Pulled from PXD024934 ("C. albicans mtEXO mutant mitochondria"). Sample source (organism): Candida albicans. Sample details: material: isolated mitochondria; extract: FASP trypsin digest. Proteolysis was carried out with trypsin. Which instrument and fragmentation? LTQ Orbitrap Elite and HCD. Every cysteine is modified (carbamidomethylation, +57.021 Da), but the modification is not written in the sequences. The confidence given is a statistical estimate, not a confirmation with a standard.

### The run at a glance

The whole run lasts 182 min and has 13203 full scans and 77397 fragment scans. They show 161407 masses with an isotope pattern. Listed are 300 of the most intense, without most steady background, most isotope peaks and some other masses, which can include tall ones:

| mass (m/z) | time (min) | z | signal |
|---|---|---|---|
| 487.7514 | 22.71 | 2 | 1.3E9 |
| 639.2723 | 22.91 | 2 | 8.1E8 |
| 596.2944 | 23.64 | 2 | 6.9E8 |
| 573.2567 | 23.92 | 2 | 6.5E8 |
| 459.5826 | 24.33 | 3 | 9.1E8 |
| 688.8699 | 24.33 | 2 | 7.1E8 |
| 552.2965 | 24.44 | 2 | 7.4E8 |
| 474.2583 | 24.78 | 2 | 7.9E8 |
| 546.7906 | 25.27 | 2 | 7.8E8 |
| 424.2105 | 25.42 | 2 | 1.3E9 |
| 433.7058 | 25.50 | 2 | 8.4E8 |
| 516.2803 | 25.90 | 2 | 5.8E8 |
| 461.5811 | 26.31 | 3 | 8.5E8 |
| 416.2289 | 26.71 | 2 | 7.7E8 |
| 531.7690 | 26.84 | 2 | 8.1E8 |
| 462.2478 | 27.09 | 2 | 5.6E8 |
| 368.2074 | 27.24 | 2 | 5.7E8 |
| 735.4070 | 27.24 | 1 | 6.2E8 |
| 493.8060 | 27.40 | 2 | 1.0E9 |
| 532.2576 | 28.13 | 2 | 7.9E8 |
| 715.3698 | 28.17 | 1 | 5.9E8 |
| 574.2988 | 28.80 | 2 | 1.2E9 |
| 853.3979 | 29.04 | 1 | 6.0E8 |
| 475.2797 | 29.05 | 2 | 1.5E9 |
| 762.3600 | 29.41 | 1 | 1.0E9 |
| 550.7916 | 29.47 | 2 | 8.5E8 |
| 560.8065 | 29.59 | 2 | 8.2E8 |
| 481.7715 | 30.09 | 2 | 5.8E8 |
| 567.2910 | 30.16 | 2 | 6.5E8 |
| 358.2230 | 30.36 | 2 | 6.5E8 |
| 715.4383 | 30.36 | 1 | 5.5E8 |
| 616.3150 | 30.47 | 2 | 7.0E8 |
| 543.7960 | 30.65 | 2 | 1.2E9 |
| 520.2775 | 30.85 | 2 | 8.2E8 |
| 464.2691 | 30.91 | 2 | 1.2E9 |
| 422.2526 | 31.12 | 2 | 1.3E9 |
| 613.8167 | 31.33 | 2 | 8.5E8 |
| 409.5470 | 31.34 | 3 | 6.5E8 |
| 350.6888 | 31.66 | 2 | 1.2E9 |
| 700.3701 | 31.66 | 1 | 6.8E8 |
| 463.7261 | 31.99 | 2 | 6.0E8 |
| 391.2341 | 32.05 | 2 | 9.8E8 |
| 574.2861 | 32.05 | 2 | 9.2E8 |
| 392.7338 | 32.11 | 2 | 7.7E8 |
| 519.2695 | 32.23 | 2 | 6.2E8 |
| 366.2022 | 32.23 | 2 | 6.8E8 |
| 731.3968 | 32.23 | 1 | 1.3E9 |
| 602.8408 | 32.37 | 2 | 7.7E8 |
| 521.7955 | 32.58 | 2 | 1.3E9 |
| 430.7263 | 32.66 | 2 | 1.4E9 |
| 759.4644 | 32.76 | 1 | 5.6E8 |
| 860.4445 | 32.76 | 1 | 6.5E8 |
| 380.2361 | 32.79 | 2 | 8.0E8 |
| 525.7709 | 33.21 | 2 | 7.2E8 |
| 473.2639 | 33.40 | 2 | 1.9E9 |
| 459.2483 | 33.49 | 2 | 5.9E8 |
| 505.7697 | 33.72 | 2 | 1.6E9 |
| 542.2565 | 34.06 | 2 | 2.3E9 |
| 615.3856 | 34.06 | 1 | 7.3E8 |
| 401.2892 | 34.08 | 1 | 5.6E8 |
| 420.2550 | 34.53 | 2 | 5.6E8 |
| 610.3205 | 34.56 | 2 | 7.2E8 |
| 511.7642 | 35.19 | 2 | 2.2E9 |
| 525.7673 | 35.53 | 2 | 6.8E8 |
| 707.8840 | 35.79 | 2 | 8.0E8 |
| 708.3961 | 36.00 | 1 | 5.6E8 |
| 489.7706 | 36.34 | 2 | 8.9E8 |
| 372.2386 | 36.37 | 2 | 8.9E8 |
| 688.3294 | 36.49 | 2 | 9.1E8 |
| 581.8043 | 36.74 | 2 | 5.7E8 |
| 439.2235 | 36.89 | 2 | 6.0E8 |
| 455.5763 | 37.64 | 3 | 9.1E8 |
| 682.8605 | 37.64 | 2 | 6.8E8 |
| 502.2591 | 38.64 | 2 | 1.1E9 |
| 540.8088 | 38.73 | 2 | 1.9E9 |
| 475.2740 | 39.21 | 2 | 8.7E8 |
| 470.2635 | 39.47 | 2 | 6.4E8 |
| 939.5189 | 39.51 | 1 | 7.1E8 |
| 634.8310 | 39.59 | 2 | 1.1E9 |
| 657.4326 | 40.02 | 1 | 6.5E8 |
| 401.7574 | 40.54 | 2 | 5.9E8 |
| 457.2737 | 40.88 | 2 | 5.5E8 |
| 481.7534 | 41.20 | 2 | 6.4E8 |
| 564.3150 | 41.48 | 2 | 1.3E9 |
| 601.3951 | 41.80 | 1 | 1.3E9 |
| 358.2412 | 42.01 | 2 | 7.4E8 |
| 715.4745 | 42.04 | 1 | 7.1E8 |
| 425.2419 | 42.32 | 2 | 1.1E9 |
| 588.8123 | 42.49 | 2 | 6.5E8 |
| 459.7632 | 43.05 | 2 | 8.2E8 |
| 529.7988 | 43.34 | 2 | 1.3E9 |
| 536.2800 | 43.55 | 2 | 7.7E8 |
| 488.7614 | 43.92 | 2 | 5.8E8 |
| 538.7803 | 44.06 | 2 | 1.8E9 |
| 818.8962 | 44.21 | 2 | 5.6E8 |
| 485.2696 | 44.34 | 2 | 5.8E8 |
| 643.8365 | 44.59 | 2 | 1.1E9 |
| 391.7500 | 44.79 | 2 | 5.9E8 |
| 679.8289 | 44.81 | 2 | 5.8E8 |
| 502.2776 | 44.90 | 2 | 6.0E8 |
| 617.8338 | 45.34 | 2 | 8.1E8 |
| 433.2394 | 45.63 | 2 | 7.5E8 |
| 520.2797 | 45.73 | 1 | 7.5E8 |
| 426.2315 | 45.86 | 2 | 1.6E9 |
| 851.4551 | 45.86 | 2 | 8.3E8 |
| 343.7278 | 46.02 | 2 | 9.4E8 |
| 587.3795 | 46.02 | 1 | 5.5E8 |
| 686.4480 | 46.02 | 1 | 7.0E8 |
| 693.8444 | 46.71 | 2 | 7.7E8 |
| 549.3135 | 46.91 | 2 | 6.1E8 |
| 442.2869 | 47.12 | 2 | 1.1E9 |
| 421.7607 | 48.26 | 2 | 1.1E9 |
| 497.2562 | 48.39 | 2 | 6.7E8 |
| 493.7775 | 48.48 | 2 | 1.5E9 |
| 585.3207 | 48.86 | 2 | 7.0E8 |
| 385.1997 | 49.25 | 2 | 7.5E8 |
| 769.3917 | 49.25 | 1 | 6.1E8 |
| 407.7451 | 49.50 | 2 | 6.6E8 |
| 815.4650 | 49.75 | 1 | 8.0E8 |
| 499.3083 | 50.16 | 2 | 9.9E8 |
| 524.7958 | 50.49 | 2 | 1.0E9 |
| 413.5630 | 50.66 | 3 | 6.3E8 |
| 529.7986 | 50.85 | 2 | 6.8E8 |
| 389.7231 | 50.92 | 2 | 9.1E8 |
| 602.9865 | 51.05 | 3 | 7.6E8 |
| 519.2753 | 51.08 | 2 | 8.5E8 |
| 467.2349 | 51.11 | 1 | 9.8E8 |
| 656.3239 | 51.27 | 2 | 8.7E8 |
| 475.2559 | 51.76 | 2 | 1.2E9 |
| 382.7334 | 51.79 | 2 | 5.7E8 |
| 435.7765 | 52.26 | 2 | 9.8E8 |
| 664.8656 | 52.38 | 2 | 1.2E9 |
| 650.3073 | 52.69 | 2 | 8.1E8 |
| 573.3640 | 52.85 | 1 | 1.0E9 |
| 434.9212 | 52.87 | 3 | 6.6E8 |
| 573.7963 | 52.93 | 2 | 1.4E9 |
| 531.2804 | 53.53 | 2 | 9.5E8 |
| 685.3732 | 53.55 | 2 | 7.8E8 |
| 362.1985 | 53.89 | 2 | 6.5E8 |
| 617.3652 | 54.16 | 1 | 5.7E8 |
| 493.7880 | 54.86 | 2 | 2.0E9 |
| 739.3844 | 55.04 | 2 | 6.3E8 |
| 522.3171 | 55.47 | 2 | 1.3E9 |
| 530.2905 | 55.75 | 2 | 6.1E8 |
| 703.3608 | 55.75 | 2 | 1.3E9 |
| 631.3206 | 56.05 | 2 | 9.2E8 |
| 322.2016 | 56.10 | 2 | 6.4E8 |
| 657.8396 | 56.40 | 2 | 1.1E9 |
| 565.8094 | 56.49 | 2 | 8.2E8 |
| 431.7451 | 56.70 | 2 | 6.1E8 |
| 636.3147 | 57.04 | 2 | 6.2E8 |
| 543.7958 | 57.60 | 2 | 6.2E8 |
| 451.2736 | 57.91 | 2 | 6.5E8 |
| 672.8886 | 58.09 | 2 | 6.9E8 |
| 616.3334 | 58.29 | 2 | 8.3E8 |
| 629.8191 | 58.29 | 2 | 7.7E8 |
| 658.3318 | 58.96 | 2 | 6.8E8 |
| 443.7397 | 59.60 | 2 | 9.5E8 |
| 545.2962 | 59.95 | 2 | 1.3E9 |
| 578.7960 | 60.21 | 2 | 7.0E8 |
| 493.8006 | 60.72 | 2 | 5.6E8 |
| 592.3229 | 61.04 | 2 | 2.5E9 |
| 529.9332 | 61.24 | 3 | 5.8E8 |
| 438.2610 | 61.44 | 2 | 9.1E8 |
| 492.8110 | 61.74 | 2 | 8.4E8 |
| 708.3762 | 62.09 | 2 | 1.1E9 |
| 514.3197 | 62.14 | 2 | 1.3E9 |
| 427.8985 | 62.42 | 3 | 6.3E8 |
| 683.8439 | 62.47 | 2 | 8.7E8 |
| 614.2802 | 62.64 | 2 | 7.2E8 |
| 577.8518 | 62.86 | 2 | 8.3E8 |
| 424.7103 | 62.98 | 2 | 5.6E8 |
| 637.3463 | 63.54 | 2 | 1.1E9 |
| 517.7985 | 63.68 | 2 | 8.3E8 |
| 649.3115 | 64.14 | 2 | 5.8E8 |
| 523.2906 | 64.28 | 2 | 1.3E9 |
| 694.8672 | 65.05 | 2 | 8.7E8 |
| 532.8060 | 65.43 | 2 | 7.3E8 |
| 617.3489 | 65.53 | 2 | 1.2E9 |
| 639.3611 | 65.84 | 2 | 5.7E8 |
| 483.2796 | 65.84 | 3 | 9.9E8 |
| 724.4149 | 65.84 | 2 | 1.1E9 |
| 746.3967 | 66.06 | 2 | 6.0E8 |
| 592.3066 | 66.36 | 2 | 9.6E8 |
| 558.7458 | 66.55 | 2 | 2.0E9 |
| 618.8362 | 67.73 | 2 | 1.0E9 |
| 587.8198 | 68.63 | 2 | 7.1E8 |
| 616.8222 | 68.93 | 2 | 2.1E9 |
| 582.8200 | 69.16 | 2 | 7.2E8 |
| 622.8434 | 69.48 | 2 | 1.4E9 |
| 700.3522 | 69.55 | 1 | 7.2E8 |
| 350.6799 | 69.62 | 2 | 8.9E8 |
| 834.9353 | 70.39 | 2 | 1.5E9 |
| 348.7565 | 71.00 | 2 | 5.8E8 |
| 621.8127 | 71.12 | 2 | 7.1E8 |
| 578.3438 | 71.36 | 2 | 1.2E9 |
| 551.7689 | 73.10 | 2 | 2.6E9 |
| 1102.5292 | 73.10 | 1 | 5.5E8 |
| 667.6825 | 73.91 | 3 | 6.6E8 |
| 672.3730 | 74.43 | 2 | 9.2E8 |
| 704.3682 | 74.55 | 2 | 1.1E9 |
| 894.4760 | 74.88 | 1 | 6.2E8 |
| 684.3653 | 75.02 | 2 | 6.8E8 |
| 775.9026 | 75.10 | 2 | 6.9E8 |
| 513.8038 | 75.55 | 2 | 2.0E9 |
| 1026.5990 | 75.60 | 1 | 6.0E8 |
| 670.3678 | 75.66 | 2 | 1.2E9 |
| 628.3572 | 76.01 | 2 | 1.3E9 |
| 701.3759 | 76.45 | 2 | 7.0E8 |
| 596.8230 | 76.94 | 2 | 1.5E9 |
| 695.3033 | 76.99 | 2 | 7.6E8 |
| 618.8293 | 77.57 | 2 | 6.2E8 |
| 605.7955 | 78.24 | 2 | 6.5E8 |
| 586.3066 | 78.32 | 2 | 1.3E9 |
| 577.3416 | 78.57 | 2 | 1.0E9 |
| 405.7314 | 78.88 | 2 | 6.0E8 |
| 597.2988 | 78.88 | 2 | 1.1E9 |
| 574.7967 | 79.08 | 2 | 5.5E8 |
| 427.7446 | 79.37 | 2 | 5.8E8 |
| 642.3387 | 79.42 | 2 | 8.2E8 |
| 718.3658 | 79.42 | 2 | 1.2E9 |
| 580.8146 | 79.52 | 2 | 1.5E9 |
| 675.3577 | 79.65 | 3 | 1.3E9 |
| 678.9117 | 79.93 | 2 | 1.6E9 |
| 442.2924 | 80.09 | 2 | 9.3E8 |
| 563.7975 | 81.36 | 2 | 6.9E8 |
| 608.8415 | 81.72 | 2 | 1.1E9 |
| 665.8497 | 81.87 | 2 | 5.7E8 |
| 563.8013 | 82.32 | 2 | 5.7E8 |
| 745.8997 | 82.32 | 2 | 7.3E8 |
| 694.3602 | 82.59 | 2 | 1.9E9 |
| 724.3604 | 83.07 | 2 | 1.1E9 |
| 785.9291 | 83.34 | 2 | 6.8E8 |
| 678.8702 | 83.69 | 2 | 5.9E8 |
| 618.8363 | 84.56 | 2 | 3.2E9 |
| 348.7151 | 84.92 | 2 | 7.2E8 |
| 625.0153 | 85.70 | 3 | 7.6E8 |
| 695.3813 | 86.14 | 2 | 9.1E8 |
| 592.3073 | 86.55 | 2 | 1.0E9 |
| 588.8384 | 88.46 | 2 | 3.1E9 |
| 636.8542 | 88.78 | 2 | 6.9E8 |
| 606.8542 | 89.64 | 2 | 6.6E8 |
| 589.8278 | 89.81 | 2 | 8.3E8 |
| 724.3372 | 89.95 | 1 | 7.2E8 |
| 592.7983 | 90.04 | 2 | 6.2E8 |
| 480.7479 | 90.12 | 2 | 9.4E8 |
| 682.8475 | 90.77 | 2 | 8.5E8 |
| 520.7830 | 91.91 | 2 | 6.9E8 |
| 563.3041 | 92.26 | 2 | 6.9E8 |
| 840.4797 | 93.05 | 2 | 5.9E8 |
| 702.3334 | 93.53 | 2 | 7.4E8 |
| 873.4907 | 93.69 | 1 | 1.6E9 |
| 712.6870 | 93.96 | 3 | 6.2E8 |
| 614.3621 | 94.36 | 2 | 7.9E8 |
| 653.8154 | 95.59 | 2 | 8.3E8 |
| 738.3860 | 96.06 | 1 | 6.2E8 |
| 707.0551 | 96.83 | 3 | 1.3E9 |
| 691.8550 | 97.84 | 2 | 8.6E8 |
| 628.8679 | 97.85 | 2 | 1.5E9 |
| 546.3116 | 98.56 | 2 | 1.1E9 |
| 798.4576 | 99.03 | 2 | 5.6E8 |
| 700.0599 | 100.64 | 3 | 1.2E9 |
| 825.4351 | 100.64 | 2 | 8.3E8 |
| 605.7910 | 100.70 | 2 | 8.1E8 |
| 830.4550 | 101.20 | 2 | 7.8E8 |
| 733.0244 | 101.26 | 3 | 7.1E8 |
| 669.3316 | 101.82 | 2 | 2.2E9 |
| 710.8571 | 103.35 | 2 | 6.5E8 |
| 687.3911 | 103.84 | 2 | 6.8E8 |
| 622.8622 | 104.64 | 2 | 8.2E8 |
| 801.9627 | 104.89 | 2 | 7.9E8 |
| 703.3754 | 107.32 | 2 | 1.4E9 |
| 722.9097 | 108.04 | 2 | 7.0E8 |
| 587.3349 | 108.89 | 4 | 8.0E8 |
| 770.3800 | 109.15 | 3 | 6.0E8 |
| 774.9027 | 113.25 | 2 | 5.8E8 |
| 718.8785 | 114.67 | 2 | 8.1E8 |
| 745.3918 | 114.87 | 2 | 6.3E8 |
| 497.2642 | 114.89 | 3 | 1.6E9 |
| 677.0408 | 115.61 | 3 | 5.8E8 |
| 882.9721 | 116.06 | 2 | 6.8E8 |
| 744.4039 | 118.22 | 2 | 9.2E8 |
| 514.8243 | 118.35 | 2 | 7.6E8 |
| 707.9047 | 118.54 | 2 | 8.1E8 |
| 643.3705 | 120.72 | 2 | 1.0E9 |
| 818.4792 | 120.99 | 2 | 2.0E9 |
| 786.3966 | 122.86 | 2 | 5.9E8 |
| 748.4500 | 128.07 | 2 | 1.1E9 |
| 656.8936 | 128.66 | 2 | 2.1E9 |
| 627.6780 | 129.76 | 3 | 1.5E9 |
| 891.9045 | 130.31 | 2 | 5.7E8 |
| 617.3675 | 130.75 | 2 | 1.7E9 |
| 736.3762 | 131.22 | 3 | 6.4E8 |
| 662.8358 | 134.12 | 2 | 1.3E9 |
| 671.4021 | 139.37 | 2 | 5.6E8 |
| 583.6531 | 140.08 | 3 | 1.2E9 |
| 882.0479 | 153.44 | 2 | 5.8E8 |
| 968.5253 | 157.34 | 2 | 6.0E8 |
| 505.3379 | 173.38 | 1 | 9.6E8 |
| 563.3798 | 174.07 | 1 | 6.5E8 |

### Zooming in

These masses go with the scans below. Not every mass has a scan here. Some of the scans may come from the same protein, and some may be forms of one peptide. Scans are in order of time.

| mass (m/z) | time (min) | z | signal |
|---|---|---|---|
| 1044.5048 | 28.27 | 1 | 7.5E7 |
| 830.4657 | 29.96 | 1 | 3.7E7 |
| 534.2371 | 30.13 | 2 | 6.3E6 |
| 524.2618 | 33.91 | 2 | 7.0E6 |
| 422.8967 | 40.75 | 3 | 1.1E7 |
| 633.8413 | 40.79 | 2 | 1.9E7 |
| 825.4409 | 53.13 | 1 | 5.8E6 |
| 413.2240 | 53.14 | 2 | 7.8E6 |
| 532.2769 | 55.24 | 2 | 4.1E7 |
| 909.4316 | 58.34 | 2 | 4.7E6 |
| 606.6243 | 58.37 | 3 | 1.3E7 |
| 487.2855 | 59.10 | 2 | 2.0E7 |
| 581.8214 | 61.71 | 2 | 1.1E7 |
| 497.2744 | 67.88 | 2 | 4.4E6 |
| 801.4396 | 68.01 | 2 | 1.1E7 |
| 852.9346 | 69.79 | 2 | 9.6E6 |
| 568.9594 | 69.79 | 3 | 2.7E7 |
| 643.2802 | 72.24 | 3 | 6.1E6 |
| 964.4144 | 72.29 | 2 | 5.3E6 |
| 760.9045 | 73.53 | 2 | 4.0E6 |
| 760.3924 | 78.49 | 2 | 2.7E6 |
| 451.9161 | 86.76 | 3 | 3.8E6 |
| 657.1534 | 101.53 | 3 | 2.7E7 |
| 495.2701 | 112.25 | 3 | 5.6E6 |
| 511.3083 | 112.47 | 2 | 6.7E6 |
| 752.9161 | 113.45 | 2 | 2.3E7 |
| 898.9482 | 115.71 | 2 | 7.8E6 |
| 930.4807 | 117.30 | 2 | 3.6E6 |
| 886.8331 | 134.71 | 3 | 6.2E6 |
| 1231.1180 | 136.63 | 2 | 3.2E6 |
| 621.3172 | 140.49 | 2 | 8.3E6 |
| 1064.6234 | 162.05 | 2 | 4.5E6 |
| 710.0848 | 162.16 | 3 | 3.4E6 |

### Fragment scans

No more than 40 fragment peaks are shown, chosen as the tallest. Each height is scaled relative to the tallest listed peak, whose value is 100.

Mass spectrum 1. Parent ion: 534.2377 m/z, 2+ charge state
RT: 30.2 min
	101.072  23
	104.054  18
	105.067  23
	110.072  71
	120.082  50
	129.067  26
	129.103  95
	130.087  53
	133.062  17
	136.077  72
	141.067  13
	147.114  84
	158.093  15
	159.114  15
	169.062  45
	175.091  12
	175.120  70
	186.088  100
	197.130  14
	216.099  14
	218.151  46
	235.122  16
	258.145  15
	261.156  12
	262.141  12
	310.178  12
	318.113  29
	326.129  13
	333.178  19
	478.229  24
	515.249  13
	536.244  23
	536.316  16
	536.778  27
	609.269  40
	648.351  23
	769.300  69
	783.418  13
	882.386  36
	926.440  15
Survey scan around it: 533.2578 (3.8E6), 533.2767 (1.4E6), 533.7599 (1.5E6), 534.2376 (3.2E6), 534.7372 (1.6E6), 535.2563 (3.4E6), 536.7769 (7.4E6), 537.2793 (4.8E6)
ID: GQICMSTDR
Confidence in the match: near certain
Protein: Aldehyde dehydrogenase domain-containing protein (CAALFM_C103440CA, Q5AI07)
Assignments:
m/z 186.088: b2
m/z 175.120: y1
m/z 769.300: y6
m/z 169.062: b2-NH3
m/z 609.269: y5
m/z 882.386: y7
m/z 478.229: y4
m/z 101.072: immonium Q
m/z 104.054: immonium M
m/z 158.093: a2

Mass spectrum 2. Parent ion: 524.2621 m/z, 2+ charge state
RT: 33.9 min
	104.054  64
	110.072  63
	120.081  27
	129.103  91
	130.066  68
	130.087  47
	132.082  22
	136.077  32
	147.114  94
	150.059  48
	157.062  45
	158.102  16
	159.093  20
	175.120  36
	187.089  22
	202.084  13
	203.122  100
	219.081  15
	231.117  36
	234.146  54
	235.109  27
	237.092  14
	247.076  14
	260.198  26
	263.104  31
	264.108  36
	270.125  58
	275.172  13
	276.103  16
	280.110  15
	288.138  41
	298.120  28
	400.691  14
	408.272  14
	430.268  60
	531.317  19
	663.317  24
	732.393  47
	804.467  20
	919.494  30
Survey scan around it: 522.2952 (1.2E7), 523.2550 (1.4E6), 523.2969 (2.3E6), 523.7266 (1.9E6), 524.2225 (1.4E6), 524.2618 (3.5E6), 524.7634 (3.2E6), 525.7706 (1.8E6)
ID: EWSNTPVSK
Confidence in the match: near certain
Protein: Aldehyde dehydrogenase domain-containing protein (CAALFM_C103440CA, Q5AI07)
Assignments:
m/z 147.114: y1
m/z 129.103: y1-H2O
m/z 430.268: y4
m/z 234.146: y2
m/z 732.393: y7
m/z 130.087: y1-NH3
m/z 288.138: a2
m/z 298.120: b2-H2O
m/z 159.093: immonium W
m/z 531.317: y5

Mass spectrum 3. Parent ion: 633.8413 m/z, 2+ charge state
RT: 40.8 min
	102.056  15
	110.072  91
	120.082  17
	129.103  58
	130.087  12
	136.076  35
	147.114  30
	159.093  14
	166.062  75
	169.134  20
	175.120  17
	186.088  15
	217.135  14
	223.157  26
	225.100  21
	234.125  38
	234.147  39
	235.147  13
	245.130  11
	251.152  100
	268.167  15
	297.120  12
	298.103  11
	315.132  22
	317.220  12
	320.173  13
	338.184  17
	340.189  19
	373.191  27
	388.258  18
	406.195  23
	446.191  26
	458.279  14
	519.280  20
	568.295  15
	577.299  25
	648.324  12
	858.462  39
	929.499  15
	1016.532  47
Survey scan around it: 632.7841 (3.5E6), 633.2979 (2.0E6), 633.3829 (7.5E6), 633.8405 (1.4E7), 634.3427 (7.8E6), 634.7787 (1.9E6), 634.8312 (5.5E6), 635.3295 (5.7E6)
ID: IHSAPIEIGDSK
Confidence in the match: near certain
Protein: DNA damage-inducible protein 1 (DDI1, A0A1D8PFX6)
Assignments:
m/z 251.152: b2
m/z 110.072: immonium H
m/z 129.103: y1-H2O
m/z 1016.532: y10
m/z 234.147: y2
m/z 858.462: y8
m/z 147.114: y1
m/z 223.157: a2
m/z 577.299: y11(2+)
m/z 406.195: y4
m/z 225.100: int(HS)
m/z 519.280: y5
m/z 340.189: int(PIE)
m/z 338.184: b3
m/z 568.295: y11-H2O(2+)
m/z 102.056: immonium E
m/z 929.499: y9
m/z 320.173: b3-H2O
m/z 130.087: y1-NH3
m/z 648.324: y6

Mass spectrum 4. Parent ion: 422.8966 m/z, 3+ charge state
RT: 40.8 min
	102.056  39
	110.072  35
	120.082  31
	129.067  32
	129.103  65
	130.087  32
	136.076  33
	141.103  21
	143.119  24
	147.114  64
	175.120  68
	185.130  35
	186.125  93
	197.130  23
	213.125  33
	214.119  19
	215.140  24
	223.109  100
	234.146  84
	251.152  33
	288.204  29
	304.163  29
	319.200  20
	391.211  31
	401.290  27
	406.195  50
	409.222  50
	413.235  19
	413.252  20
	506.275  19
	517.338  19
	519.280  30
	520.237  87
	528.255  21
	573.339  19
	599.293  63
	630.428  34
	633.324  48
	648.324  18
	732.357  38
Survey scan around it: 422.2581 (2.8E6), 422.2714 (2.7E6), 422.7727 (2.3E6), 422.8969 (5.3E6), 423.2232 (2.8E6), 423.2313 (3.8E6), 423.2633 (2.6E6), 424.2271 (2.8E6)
Same neutral mass as scan 3, in a different charge state and at about the same time. Recurring here: scan 3's b2, y1, y2, y4, y5 and y6.
ID: IHSAPIEIGDSK
Confidence in the match: near certain
Protein: DNA damage-inducible protein 1 (DDI1, A0A1D8PFX6)
Assignments:
m/z 234.146: y2
m/z 129.103: y1-H2O
m/z 147.114: y1
m/z 409.222: b4
m/z 406.195: y4
m/z 102.056: immonium E
m/z 110.072: immonium H
m/z 251.152: b2
m/z 130.087: y1-NH3
m/z 391.211: b4-H2O
m/z 519.280: y5
m/z 506.275: b5
m/z 648.324: y6

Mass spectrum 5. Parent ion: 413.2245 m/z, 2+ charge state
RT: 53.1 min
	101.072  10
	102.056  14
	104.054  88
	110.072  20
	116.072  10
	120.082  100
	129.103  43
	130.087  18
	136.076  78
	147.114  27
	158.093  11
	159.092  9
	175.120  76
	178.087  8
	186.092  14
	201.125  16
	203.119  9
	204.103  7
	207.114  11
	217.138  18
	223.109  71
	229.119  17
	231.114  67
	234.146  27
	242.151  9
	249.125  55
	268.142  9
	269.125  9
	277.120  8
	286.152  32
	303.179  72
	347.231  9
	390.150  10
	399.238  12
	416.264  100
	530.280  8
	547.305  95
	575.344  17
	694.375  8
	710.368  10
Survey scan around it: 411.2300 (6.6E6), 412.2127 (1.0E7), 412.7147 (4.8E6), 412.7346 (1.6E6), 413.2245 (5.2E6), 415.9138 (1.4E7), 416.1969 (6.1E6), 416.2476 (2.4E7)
ID: SYDLLSK
Confidence in the match: near certain
Protein: Protein EFR3 (EFR3, Q5APG7)
Assignments:
m/z 136.076: immonium Y
m/z 223.109: a2
m/z 129.103: y1-H2O
m/z 147.114: y1
m/z 234.146: y2
m/z 130.087: y1-NH3
m/z 575.344: y5
m/z 347.231: y3

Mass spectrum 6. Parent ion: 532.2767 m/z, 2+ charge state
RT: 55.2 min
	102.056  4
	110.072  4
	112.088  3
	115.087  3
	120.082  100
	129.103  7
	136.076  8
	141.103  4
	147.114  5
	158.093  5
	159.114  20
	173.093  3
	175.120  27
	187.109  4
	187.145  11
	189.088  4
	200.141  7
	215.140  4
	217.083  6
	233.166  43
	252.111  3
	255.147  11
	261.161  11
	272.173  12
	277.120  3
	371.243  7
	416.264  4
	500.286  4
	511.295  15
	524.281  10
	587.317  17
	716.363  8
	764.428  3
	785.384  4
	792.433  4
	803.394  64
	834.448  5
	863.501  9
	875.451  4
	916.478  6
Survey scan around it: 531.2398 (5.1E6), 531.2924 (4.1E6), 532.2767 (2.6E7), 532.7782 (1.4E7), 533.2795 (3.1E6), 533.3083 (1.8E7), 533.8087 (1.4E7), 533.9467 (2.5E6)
ID: FLSESEVPR
Confidence in the match: near certain
Protein: DNA damage-inducible protein 1 (DDI1, A0A1D8PFX6)
Assignments:
m/z 120.082: immonium F
m/z 803.394: y7
m/z 233.166: a2
m/z 175.120: y1
m/z 587.317: y5
m/z 272.173: y2
m/z 255.147: y2-NH3
m/z 261.161: b2
m/z 716.363: y6
m/z 371.243: y3
m/z 916.478: y8
m/z 217.083: int(SE)
m/z 158.093: y1-NH3
m/z 189.088: int(SE-CO)
m/z 102.056: immonium E
m/z 785.384: y7-H2O
m/z 500.286: y4
m/z 112.088: immonium R-NH3

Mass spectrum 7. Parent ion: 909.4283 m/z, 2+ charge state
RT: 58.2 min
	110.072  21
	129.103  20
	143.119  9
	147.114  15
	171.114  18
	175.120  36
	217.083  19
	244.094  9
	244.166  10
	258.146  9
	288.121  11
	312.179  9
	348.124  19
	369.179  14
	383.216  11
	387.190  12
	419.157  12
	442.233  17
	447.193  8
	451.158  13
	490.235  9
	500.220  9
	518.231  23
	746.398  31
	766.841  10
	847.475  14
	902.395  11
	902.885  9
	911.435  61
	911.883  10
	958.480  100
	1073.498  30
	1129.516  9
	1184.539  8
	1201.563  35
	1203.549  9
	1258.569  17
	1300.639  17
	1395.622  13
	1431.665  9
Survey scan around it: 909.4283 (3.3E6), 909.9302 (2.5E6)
ID: VASEMVQDPDYSIAHR
Confidence in the match: very likely
Protein: Aldehyde dehydrogenase domain-containing protein (CAALFM_C103440CA, Q5AI07)
Assignments:
m/z 958.480: y8
m/z 175.120: y1
m/z 1201.563: y10
m/z 746.398: y6
m/z 1073.498: y9
m/z 518.231: b5
m/z 110.072: immonium H
m/z 217.083: int(SE)
m/z 348.124: int(SEM)
m/z 171.114: b2
m/z 1300.639: y11
m/z 369.179: b4-H2O
m/z 387.190: b4
m/z 288.121: int(ASE)
m/z 383.216: y3
m/z 490.235: a5
m/z 258.146: b3
m/z 244.094: int(QD)
m/z 1431.665: y12
m/z 143.119: a2
m/z 500.220: b5-H2O
m/z 312.179: y2
m/z 447.193: int(SEMV)
m/z 1184.539: y10-NH3

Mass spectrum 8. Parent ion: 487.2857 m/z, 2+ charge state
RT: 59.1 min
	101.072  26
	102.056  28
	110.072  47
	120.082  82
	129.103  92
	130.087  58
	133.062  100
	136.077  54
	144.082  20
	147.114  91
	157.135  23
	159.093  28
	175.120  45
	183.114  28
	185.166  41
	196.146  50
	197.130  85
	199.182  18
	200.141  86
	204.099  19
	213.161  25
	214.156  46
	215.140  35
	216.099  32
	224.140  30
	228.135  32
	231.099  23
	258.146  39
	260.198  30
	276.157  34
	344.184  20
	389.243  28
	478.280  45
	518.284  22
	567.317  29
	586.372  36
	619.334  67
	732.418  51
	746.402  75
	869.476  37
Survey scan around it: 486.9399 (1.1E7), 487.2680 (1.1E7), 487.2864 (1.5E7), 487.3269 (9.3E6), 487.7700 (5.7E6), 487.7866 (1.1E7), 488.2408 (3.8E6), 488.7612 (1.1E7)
ID: QLLTEIEK
Confidence in the match: near certain
Protein: Protein EFR3 (EFR3, Q5APG7)
Assignments:
m/z 129.103: y1-H2O
m/z 147.114: y1
m/z 619.334: y5
m/z 130.087: y1-NH3
m/z 732.418: y6
m/z 214.156: a2
m/z 478.280: p-H2O(2+)
m/z 258.146: y2-H2O
m/z 276.157: y2
m/z 224.140: b2-H2O
m/z 567.317: b5-H2O
m/z 102.056: immonium E
m/z 389.243: y3
m/z 101.072: a1
m/z 518.284: y4
m/z 344.184: int(LTE)

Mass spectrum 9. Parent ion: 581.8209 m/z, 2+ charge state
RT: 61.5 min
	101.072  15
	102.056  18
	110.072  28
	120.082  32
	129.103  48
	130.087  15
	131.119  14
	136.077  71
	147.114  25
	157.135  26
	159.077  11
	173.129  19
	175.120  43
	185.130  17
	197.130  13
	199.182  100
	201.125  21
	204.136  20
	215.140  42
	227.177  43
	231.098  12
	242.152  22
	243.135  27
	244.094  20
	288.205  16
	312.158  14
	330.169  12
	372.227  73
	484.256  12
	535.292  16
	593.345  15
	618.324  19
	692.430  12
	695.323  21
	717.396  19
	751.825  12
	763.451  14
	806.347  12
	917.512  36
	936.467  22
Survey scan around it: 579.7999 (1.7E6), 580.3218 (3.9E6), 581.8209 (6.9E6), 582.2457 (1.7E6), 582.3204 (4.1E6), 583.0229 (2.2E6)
ID: LILQCYPAGK
Confidence in the match: near certain
Protein: Protein EFR3 (EFR3, Q5APG7)
Assignments:
m/z 199.182: a2
m/z 372.227: y4
m/z 136.077: immonium Y
m/z 129.103: y1-H2O
m/z 227.177: b2
m/z 147.114: y1
m/z 242.152: int(LQ)
m/z 936.467: y8
m/z 695.323: y6
m/z 204.136: y2
m/z 535.292: y5
m/z 130.087: y1-NH3
m/z 101.072: immonium Q

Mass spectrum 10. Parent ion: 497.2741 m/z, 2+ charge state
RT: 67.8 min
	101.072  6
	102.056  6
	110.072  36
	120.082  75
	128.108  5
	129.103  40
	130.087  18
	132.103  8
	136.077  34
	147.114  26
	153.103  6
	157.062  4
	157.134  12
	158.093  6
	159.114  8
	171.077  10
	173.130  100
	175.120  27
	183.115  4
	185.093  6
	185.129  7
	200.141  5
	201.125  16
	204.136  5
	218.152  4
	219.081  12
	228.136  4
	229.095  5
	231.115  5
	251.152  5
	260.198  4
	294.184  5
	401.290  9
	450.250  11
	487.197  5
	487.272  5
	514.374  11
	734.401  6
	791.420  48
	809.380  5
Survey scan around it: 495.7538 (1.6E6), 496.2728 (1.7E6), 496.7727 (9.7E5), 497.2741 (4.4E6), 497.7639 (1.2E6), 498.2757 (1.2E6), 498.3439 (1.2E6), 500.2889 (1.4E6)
ID: SLGGNIFQR as its M+2 isotope
Confidence in the match: near certain
Protein: DNA damage-inducible protein 1 (DDI1, A0A1D8PFX6)
Assignments:
m/z 173.130: a2
m/z 120.082: immonium F
m/z 791.420: y7
m/z 175.120: y1
m/z 201.125: b2
m/z 450.250: y3
m/z 101.072: immonium Q
m/z 734.401: y6
m/z 158.093: y1-NH3
m/z 200.141: int(NI-CO)
m/z 229.095: int(GGN)
m/z 487.272: p-H2O(2+)
m/z 183.115: b2-H2O
m/z 228.136: int(NI)

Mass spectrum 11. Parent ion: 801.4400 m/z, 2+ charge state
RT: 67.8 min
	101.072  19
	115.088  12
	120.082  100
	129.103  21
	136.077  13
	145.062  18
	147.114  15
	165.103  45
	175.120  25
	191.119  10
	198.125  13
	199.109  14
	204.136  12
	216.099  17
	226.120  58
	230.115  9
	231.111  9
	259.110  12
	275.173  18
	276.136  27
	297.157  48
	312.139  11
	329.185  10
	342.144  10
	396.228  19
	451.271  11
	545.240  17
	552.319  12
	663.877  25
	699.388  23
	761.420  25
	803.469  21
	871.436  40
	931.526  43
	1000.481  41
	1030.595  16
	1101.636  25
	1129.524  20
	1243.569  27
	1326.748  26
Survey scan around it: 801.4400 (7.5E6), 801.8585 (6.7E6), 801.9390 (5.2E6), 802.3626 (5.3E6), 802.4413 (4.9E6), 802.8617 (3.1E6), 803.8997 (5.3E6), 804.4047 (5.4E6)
ID: FQPQAVGIGTQTVAGK
Confidence in the match: near certain
Protein: DNA damage-inducible protein 1 (DDI1, A0A1D8PFX6)
Assignments:
m/z 120.082: immonium F
m/z 297.157: int(PQA)
m/z 931.526: y10
m/z 276.136: b2
m/z 1326.748: y14
m/z 761.420: y8
m/z 1101.636: y12
m/z 663.877: y14(2+)
m/z 129.103: y1-H2O
m/z 396.228: int(PQAV)
m/z 101.072: immonium Q
m/z 275.173: y3
m/z 1030.595: y11
m/z 147.114: y1
m/z 259.110: b2-NH3
m/z 204.136: y2
m/z 329.185: int(QTV)
Looks chimeric with: SGSQNEEGDFTYLR/2 at m/z 801.86, with b2 145.062, y1 175.120, y3 451.271, y4 552.319, y5 699.388, y7 871.436, y8 1000.481, y9 1129.524, y10 1243.569

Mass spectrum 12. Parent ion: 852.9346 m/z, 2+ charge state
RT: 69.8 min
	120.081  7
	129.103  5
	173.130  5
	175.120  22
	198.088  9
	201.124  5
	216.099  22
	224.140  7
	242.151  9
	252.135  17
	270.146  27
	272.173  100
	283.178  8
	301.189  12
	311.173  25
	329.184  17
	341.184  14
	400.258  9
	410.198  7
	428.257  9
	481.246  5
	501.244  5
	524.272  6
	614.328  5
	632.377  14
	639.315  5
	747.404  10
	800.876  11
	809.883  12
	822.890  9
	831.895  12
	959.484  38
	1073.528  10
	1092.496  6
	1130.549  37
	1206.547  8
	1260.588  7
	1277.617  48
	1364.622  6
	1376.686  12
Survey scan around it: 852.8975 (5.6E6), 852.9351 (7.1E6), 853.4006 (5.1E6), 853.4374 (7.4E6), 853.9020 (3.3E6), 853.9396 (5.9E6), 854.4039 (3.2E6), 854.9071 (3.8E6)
ID: GASLVFGNPDDSELKR
Confidence in the match: near certain
Protein: Aldehyde dehydrogenase domain-containing protein (CAALFM_C103440CA, Q5AI07)
Assignments:
m/z 1277.617: y11
m/z 959.484: y8
m/z 1130.549: y10
m/z 311.173: b4-H2O
m/z 175.120: y1
m/z 216.099: b3
m/z 329.184: b4
m/z 632.377: y5
m/z 301.189: a4
m/z 1376.686: y12
m/z 747.404: y6
m/z 1073.528: y9
m/z 428.257: b5
m/z 198.088: b3-H2O
m/z 400.258: a5
m/z 120.081: immonium F
m/z 1260.588: y11-NH3
m/z 639.315: y11(2+)
m/z 173.130: int(SL-CO)
m/z 614.328: b7-H2O
m/z 201.124: int(SL)

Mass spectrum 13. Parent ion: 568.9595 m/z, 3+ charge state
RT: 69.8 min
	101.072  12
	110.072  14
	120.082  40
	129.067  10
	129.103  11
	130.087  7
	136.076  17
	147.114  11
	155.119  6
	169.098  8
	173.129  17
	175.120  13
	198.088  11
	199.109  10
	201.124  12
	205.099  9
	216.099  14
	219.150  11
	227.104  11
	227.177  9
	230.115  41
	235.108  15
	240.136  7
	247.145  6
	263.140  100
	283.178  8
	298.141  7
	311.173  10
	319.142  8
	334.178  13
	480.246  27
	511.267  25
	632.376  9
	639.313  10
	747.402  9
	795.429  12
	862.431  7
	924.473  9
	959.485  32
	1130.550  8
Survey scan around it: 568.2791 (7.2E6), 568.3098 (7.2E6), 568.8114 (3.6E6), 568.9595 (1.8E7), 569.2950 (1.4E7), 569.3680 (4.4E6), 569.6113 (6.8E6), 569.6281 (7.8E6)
The same neutral mass as scan 12, at another charge and at about the same time. Shared peaks include that scan's b3, y1, y5, y6, y8, y10 and y11(2+).
ID: GASLVFGNPDDSELKR
Confidence in the match: near certain
Protein: Aldehyde dehydrogenase domain-containing protein (CAALFM_C103440CA, Q5AI07)
Assignments:
m/z 120.082: immonium F
m/z 959.485: y8
m/z 480.246: y8(2+)
m/z 216.099: b3
m/z 175.120: y1
m/z 101.072: a2
m/z 198.088: b3-H2O
m/z 129.067: b2
m/z 639.313: y11(2+)
m/z 311.173: b4-H2O
m/z 632.376: y5
m/z 747.402: y6
m/z 1130.550: y10
m/z 319.142: int(FGN)
m/z 862.431: y7

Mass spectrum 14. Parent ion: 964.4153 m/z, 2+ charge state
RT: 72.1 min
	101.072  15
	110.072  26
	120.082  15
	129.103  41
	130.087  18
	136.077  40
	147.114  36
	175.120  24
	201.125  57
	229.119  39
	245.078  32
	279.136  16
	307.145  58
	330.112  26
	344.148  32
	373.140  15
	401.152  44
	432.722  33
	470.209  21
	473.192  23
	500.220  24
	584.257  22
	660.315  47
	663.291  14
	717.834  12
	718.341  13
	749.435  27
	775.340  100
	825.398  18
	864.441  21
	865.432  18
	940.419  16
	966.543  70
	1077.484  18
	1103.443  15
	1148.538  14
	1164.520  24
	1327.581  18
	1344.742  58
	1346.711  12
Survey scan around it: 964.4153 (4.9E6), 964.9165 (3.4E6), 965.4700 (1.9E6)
ID: DLDEQYSHDLQNYCK
Confidence in the match: near certain
Protein: Protein EFR3 (EFR3, Q5APG7)
Assignments:
m/z 307.145: y2
m/z 201.125: a2
m/z 129.103: y1-H2O
m/z 136.077: immonium Y
m/z 229.119: b2
m/z 147.114: y1
m/z 245.078: int(DE)
m/z 344.148: b3
m/z 110.072: immonium H
m/z 1164.520: y9
m/z 473.192: b4
m/z 584.257: y4
m/z 470.209: y3
m/z 1077.484: y8
m/z 825.398: y6
m/z 1327.581: y10
m/z 130.087: y1-NH3
m/z 940.419: y7
m/z 101.072: immonium Q
m/z 373.140: int(DEQ)
m/z 1103.443: b9

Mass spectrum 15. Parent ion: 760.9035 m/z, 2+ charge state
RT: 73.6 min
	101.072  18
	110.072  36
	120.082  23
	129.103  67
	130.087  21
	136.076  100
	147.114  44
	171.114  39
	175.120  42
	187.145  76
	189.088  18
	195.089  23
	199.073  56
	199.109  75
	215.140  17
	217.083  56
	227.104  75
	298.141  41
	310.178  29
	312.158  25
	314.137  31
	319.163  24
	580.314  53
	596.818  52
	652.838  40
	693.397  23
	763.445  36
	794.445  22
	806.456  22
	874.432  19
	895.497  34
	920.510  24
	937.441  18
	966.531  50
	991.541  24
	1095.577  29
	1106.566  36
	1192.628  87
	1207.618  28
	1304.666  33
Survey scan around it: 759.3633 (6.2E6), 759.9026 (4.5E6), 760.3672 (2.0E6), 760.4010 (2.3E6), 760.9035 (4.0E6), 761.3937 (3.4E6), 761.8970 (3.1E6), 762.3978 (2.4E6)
ID: TIPTDANGNYIAIR as its M+2 isotope
Confidence in the match: near certain
Protein: Protein EFR3 (EFR3, Q5APG7)
Assignments:
m/z 136.076: immonium Y
m/z 187.145: a2
m/z 175.120: y1
m/z 652.838: y12(2+)
m/z 1106.566: y10
m/z 1304.666: y12
m/z 314.137: int(PTD)
m/z 1207.618: y11
m/z 920.510: y8
m/z 991.541: y9
m/z 806.456: y7
m/z 215.140: b2

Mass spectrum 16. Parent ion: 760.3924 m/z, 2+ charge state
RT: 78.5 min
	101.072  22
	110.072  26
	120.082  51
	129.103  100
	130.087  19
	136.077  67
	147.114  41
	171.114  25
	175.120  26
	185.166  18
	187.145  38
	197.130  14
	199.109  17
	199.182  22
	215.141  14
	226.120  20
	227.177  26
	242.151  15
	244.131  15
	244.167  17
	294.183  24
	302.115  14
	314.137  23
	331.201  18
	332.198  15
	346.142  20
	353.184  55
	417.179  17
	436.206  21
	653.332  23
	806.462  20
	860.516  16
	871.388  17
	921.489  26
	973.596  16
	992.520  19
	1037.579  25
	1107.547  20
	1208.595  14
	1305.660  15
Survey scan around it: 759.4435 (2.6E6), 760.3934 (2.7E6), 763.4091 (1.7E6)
ID: TIPTDAN[Deamidated]GNYIAIR
Confidence in the match: near certain
Protein: Protein EFR3 (EFR3, Q5APG7)
Assignments:
m/z 136.077: immonium Y
m/z 187.145: a2
m/z 921.489: y8
m/z 175.120: y1
m/z 294.183: b3-H2O
m/z 653.332: y12(2+)
m/z 314.137: int(PTD)
m/z 806.462: y7
m/z 1107.547: y10
m/z 992.520: y9
m/z 1305.660: y12
m/z 1208.595: y11
m/z 197.130: b2-H2O
m/z 215.141: b2

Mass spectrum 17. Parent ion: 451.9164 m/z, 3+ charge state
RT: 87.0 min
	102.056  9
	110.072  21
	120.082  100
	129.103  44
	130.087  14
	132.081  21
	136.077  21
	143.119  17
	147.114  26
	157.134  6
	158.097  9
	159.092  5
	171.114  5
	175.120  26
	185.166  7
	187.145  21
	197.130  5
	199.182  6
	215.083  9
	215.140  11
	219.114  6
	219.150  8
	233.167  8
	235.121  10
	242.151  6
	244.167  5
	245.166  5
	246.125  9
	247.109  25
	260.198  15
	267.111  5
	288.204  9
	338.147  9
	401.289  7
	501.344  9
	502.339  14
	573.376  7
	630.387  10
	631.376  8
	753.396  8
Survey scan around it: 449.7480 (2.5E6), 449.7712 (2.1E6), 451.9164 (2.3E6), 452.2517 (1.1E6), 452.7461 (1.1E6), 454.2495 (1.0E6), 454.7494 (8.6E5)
ID: GLPHGN[Deamidated]GFATILR
Confidence in the match: very likely
Protein: Protein EFR3 (EFR3, Q5APG7)
Assignments:
m/z 120.082: immonium F
m/z 175.120: y1
m/z 110.072: immonium H
m/z 143.119: a2
m/z 502.339: y4
m/z 288.204: y2
m/z 401.289: y3
m/z 573.376: y5
m/z 171.114: b2

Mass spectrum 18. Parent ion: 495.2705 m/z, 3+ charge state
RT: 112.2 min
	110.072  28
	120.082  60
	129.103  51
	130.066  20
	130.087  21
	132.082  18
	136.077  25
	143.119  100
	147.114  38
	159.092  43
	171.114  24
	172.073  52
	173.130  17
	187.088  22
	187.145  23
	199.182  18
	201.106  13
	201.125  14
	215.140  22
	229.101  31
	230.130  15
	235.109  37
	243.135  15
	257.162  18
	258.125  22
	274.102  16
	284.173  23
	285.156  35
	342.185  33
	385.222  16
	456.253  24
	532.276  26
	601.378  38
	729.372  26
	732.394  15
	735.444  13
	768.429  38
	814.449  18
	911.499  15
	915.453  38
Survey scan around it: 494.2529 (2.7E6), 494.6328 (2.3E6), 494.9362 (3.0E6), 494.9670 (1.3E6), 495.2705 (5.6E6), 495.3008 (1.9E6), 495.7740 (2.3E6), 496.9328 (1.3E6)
ID: AVGNIIWSAWTHK as its M+1 isotope
Confidence in the match: near certain
Protein: Aldehyde dehydrogenase domain-containing protein (CAALFM_C103440CA, Q5AI07)
Assignments:
m/z 143.119: a2
m/z 129.103: y1-H2O
m/z 159.092: immonium W
m/z 147.114: y1
m/z 915.453: y7
m/z 285.156: int(GNI)
m/z 110.072: immonium H
m/z 729.372: y6
m/z 171.114: b2
m/z 284.173: y2
m/z 130.087: y1-NH3
m/z 385.222: y3

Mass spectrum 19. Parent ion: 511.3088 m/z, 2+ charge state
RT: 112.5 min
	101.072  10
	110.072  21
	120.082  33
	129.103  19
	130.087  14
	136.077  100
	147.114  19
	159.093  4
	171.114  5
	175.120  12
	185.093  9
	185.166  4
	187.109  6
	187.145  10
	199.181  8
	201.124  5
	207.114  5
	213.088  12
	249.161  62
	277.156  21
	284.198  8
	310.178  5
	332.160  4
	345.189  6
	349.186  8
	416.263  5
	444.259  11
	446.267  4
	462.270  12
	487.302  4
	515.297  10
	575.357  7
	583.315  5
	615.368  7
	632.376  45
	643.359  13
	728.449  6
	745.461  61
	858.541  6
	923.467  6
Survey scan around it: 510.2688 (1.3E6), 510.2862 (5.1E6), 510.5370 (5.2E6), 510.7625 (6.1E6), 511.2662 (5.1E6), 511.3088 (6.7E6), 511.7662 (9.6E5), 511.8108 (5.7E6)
ID: YLLGLLSSR
Confidence in the match: near certain
Protein: Protein EFR3 (EFR3, Q5APG7)
Assignments:
m/z 136.077: immonium Y
m/z 249.161: a2
m/z 745.461: y7
m/z 632.376: y6
m/z 277.156: b2
m/z 175.120: y1
m/z 462.270: y4
m/z 444.259: y4-H2O
m/z 284.198: int(LLG)
m/z 349.186: y3
m/z 575.357: y5
m/z 858.541: y8
m/z 171.114: int(LG)
m/z 201.124: int(LS)
m/z 332.160: y3-NH3

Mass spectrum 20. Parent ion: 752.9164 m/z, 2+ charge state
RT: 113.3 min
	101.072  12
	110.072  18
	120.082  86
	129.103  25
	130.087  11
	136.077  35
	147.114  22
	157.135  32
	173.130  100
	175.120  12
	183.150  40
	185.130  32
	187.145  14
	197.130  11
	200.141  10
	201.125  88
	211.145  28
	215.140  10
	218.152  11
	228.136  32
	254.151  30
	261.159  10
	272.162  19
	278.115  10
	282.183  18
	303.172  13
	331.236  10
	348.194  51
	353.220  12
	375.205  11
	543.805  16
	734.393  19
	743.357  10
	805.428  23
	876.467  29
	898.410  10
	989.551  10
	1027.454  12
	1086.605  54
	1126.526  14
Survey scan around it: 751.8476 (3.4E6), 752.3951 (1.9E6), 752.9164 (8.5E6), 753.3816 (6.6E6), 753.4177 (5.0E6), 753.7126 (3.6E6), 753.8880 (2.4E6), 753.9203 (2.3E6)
ID: SIFAPLAAGCSVIAK
Confidence in the match: near certain
Protein: Aldehyde dehydrogenase domain-containing protein (CAALFM_C103440CA, Q5AI07)
Assignments:
m/z 173.130: a2
m/z 201.125: b2
m/z 120.082: immonium F
m/z 1086.605: y11
m/z 348.194: b3
m/z 183.150: int(PL-CO)
m/z 185.130: int(LA)
m/z 157.135: int(LA-CO)
m/z 876.467: y9
m/z 211.145: int(PL)
m/z 129.103: y1-H2O
m/z 805.428: y8
m/z 147.114: y1
m/z 734.393: y7
m/z 282.183: int(APL)
m/z 543.805: y11(2+)
m/z 353.220: int(APLA)
m/z 130.087: y1-NH3
m/z 218.152: y2
m/z 989.551: y10
m/z 331.236: y3
m/z 200.141: y2-H2O
m/z 261.159: int(IF)

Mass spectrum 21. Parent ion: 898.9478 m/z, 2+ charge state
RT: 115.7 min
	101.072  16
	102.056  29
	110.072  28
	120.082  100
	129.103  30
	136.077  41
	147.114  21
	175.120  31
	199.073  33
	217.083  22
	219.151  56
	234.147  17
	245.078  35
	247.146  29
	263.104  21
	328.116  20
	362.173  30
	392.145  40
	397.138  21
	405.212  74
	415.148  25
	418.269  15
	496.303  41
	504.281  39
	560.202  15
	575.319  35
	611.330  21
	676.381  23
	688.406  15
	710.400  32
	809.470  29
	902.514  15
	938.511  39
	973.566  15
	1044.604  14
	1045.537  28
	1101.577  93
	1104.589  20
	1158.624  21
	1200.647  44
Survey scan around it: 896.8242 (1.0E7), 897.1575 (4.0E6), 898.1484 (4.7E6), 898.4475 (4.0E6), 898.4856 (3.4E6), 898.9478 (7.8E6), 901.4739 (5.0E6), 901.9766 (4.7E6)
ID: VFDEFLNNELAVGNSK as its M+1 isotope
Confidence in the match: near certain
Protein: Protein EFR3 (EFR3, Q5APG7)
Assignments:
m/z 120.082: immonium F
m/z 405.212: y4
m/z 219.151: a2
m/z 392.145: int(FDE)
m/z 504.281: y5
m/z 575.319: y6
m/z 129.103: y1-H2O
m/z 362.173: b3
m/z 102.056: immonium E
m/z 247.146: b2
m/z 1045.537: y10
m/z 147.114: y1
m/z 1158.624: y11
m/z 234.147: y2
m/z 688.406: y7

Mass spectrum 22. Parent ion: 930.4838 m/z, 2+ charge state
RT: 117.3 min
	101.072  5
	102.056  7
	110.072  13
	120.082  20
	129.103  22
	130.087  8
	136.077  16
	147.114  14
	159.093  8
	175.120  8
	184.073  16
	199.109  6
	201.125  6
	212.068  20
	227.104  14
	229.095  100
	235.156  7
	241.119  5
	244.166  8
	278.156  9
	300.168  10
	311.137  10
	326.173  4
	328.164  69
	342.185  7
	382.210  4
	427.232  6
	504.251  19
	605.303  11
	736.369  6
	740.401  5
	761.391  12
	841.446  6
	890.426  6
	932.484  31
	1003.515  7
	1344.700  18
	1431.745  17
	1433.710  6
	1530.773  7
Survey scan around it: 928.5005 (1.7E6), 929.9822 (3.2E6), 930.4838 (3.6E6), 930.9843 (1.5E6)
ID: NNVVSPMILEGVTPEMK as its M+2 isotope
Confidence in the match: near certain
Protein: Aldehyde dehydrogenase domain-containing protein (CAALFM_C103440CA, Q5AI07)
Assignments:
m/z 229.095: b2
m/z 328.164: b3
m/z 129.103: y1-H2O
m/z 212.068: b2-NH3
m/z 504.251: y4
m/z 1344.700: y12
m/z 1431.745: y13
m/z 147.114: y1
m/z 227.104: int(PE)
m/z 761.391: y7
m/z 605.303: y5
m/z 311.137: b3-NH3
m/z 300.168: a3
m/z 278.156: y2
m/z 130.087: y1-NH3
m/z 1003.515: y9
m/z 342.185: int(PMI)
m/z 102.056: immonium E
m/z 201.125: int(VT)
m/z 427.232: b4
m/z 199.109: int(TP)
m/z 890.426: y8

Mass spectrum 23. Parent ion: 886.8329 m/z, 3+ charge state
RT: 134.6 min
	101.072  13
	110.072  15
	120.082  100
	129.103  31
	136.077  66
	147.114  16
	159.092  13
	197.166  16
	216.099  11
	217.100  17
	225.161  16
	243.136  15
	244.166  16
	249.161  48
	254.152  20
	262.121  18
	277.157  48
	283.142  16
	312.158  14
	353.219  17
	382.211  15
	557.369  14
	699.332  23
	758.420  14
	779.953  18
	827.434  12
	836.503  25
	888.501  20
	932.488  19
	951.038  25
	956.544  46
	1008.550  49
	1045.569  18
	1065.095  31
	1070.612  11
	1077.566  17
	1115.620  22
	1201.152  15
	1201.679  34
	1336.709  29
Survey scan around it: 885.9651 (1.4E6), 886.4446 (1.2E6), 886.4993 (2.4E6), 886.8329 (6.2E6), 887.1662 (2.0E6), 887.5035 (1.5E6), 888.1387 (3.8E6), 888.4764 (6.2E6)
ID: YLIEAGVPANVLQLVHLKPEDNPK as its M+1 isotope
Confidence in the match: very likely
Protein: Aldehyde dehydrogenase domain-containing protein (CAALFM_C103440CA, Q5AI07)
Assignments:
m/z 136.077: immonium Y
m/z 277.157: b2
m/z 249.161: a2
m/z 956.544: y17(2+)
m/z 129.103: y1-H2O
m/z 699.332: y6
m/z 254.152: int(GVP)
m/z 1077.566: y9
m/z 283.142: int(PAN)
m/z 244.166: y2
m/z 147.114: y1
m/z 110.072: immonium H
m/z 382.211: int(VPAN)
m/z 101.072: immonium Q
m/z 827.434: y7

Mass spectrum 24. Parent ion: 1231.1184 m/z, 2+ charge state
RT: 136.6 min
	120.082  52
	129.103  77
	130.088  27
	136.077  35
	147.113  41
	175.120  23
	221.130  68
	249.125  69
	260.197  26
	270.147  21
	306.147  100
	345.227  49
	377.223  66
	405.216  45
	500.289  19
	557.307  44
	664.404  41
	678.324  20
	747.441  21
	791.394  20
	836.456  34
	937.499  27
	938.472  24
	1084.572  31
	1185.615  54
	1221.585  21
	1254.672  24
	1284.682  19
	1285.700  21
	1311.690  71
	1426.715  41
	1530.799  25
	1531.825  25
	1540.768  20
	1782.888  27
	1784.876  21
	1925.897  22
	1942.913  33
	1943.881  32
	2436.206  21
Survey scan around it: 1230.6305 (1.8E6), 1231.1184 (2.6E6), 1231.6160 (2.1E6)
ID: TFGVLCENLDGGLFTGDKEFIK as its M+1 isotope
Confidence in the match: near certain
Protein: Protein EFR3 (EFR3, Q5APG7)
Assignments:
m/z 306.147: b3
m/z 129.103: y1-H2O
m/z 1311.690: y12
m/z 249.125: b2
m/z 221.130: a2
m/z 120.082: immonium F
m/z 405.216: b4
m/z 1426.715: y13
m/z 664.404: y5
m/z 147.113: y1
m/z 836.456: y7
m/z 1942.913: y17
m/z 1084.572: y9
m/z 1782.888: y16
m/z 130.088: y1-NH3
m/z 937.499: y8
m/z 260.197: y2
m/z 1254.672: y11
m/z 1925.897: y17-NH3
m/z 1221.585: p-H2O(2+)
m/z 678.324: b6
m/z 500.289: b5-H2O

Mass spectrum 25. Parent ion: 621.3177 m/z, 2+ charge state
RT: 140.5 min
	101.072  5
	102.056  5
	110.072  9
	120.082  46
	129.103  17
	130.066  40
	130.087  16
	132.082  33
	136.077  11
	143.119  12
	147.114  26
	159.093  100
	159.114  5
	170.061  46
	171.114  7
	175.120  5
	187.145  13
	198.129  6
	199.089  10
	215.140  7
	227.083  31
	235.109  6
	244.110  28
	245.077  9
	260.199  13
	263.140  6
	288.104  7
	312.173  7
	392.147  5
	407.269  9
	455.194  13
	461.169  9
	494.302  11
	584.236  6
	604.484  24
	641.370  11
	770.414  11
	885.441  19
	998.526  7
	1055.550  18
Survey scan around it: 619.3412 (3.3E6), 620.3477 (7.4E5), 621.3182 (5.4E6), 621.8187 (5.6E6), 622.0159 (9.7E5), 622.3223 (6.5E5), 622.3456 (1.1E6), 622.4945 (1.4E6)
ID: WGIDEFSFIK
Confidence in the match: near certain
Protein: Aldehyde dehydrogenase domain-containing protein (CAALFM_C103440CA, Q5AI07)
Assignments:
m/z 159.093: immonium W
m/z 120.082: immonium F
m/z 244.110: b2
m/z 147.114: y1
m/z 885.441: y7
m/z 1055.550: y9
m/z 129.103: y1-H2O
m/z 130.087: y1-NH3
m/z 260.199: y2
m/z 143.119: int(GI-CO)
m/z 641.370: y5
m/z 494.302: y4
m/z 770.414: y6
m/z 407.269: y3
m/z 245.077: int(DE)
m/z 171.114: int(GI)
m/z 998.526: y8
m/z 235.109: int(FS)
m/z 102.056: immonium E
m/z 392.147: int(DEF)

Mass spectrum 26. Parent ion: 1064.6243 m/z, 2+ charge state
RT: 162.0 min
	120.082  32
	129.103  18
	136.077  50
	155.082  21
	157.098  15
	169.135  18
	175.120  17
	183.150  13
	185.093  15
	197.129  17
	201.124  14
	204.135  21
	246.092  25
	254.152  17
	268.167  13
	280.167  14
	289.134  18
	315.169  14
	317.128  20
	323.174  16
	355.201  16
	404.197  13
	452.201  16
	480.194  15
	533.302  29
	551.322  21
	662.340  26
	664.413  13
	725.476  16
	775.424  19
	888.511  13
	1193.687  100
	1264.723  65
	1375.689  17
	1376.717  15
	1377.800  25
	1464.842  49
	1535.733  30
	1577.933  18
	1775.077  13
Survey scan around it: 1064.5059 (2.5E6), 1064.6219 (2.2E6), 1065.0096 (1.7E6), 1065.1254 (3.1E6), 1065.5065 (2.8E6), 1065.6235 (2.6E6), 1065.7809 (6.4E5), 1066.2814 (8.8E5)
ID: SPIGPVLSIAPWNAPVILGAR
Confidence in the match: very likely
Protein: Aldehyde dehydrogenase domain-containing protein (CAALFM_C103440CA, Q5AI07)
Assignments:
m/z 1193.687: y11
m/z 1264.723: y12
m/z 1464.842: y14
m/z 1377.800: y13
m/z 155.082: int(GP)
m/z 551.322: b6
m/z 1577.933: y15
m/z 169.135: int(PV-CO)
m/z 175.120: y1
m/z 197.129: int(PV)
m/z 254.152: int(GPV)
m/z 725.476: y7
m/z 355.201: b4
m/z 157.098: a2
m/z 185.093: b2
m/z 280.167: b3-H2O
m/z 201.124: int(LS)
m/z 664.413: b7
m/z 268.167: int(PIG)

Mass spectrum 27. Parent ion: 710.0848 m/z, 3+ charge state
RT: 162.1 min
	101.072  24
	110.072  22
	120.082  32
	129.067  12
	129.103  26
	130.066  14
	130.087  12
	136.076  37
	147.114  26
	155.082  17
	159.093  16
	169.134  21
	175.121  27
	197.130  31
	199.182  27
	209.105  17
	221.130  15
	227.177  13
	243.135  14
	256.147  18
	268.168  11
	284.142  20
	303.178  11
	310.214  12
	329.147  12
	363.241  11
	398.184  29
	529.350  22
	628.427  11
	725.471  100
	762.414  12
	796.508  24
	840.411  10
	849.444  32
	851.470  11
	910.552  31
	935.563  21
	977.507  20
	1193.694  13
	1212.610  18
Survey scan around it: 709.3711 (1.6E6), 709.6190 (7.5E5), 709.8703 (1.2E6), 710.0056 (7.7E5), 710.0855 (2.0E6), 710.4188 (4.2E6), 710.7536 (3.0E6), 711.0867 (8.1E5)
The same neutral mass as scan 26, at another charge and at about the same time. Shared peaks include that scan's y1, y7 and y11.
ID: SPIGPVLSIAPWNAPVILGAR
Confidence in the match: very likely
Protein: Aldehyde dehydrogenase domain-containing protein (CAALFM_C103440CA, Q5AI07)
Assignments:
m/z 725.471: y7
m/z 910.552: y9
m/z 398.184: int(PWN)
m/z 175.121: y1
m/z 796.508: y8
m/z 529.350: y5
m/z 935.563: b10
m/z 159.093: immonium W
m/z 1193.694: y11
m/z 310.214: int(PVL)
m/z 363.241: y7(2+)
m/z 268.168: int(PIG)
m/z 303.178: y3
m/z 628.427: y6
Looks chimeric with: AGAELQSATSAAVSR/2 at m/z 709.87, with b2 129.067, b4 329.147, y8 762.414, y9 849.444, y10 977.507

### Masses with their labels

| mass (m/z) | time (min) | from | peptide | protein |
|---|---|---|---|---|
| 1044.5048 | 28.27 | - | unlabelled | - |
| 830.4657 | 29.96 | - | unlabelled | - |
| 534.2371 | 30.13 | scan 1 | GQICMSTDR | Aldehyde dehydrogenase domain-containing protein (Q5AI07) |
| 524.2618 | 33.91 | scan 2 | EWSNTPVSK | Aldehyde dehydrogenase domain-containing protein (Q5AI07) |
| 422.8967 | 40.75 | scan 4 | IHSAPIEIGDSK | DDI1 |
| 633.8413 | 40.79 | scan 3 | IHSAPIEIGDSK | DDI1 |
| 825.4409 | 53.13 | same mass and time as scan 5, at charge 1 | SYDLLSK | EFR3 |
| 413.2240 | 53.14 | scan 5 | SYDLLSK | EFR3 |
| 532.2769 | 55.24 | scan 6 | FLSESEVPR | DDI1 |
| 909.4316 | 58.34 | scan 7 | VASEMVQDPDYSIAHR | Aldehyde dehydrogenase domain-containing protein (Q5AI07) |
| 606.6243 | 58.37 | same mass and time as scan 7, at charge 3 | VASEMVQDPDYSIAHR | Aldehyde dehydrogenase domain-containing protein (Q5AI07) |
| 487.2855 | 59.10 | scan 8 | QLLTEIEK | EFR3 |
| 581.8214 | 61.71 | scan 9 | LILQCYPAGK | EFR3 |
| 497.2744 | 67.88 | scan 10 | SLGGNIFQR as its M+2 isotope | DDI1 |
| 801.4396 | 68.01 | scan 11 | FQPQAVGIGTQTVAGK | DDI1 |
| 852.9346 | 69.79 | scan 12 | GASLVFGNPDDSELKR | Aldehyde dehydrogenase domain-containing protein (Q5AI07) |
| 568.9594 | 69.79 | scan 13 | GASLVFGNPDDSELKR | Aldehyde dehydrogenase domain-containing protein (Q5AI07) |
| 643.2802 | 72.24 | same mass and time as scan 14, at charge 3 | DLDEQYSHDLQNYCK | EFR3 |
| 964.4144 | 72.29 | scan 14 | DLDEQYSHDLQNYCK | EFR3 |
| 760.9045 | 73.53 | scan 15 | TIPTDANGNYIAIR as its M+2 isotope | EFR3 |
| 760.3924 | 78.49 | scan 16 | TIPTDAN[Deamidated]GNYIAIR | EFR3 |
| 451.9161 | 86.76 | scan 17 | GLPHGN[Deamidated]GFATILR | EFR3 |
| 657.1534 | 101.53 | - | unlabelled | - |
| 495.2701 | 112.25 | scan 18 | AVGNIIWSAWTHK as its M+1 isotope | Aldehyde dehydrogenase domain-containing protein (Q5AI07) |
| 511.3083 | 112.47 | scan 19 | YLLGLLSSR | EFR3 |
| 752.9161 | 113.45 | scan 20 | SIFAPLAAGCSVIAK | Aldehyde dehydrogenase domain-containing protein (Q5AI07) |
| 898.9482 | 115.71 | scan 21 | VFDEFLNNELAVGNSK as its M+1 isotope | EFR3 |
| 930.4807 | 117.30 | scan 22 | NNVVSPMILEGVTPEMK as its M+2 isotope | Aldehyde dehydrogenase domain-containing protein (Q5AI07) |
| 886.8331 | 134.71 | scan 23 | YLIEAGVPANVLQLVHLKPEDNPK as its M+1 isotope | Aldehyde dehydrogenase domain-containing protein (Q5AI07) |
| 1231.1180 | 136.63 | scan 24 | TFGVLCENLDGGLFTGDKEFIK as its M+1 isotope | EFR3 |
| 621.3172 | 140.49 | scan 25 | WGIDEFSFIK | Aldehyde dehydrogenase domain-containing protein (Q5AI07) |
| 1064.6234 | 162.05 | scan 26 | SPIGPVLSIAPWNAPVILGAR | Aldehyde dehydrogenase domain-containing protein (Q5AI07) |
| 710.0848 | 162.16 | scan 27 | SPIGPVLSIAPWNAPVILGAR | Aldehyde dehydrogenase domain-containing protein (Q5AI07) |

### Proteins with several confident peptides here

- Scans 1, 2, 7, 12, 13, 18, 20, 22, 23, 25, 26 and 27: 10 peptides of Aldehyde dehydrogenase domain-containing protein (CAALFM_C103440CA, Q5AI07). These scans cover residues 60-68, 140-175, 190-213, 271-292, 310-325, 344-376 and 463-472 of its 478 residues.
- Scans 3, 4, 6, 10 and 11: 4 peptides of DNA damage-inducible protein 1 (DDI1, A0A1D8PFX6). These scans cover residues 229-256, 303-311 and 313-321 of its 323 residues.
- Scans 5, 8, 9, 14, 15, 16, 17, 19, 21 and 24: 9 peptides of Protein EFR3 (EFR3, Q5APG7). These scans cover residues 11-20, 115-136, 343-351, 512-527, 529-535, 659-673, 713-726, 751-758 and 853-865 of its 958 residues.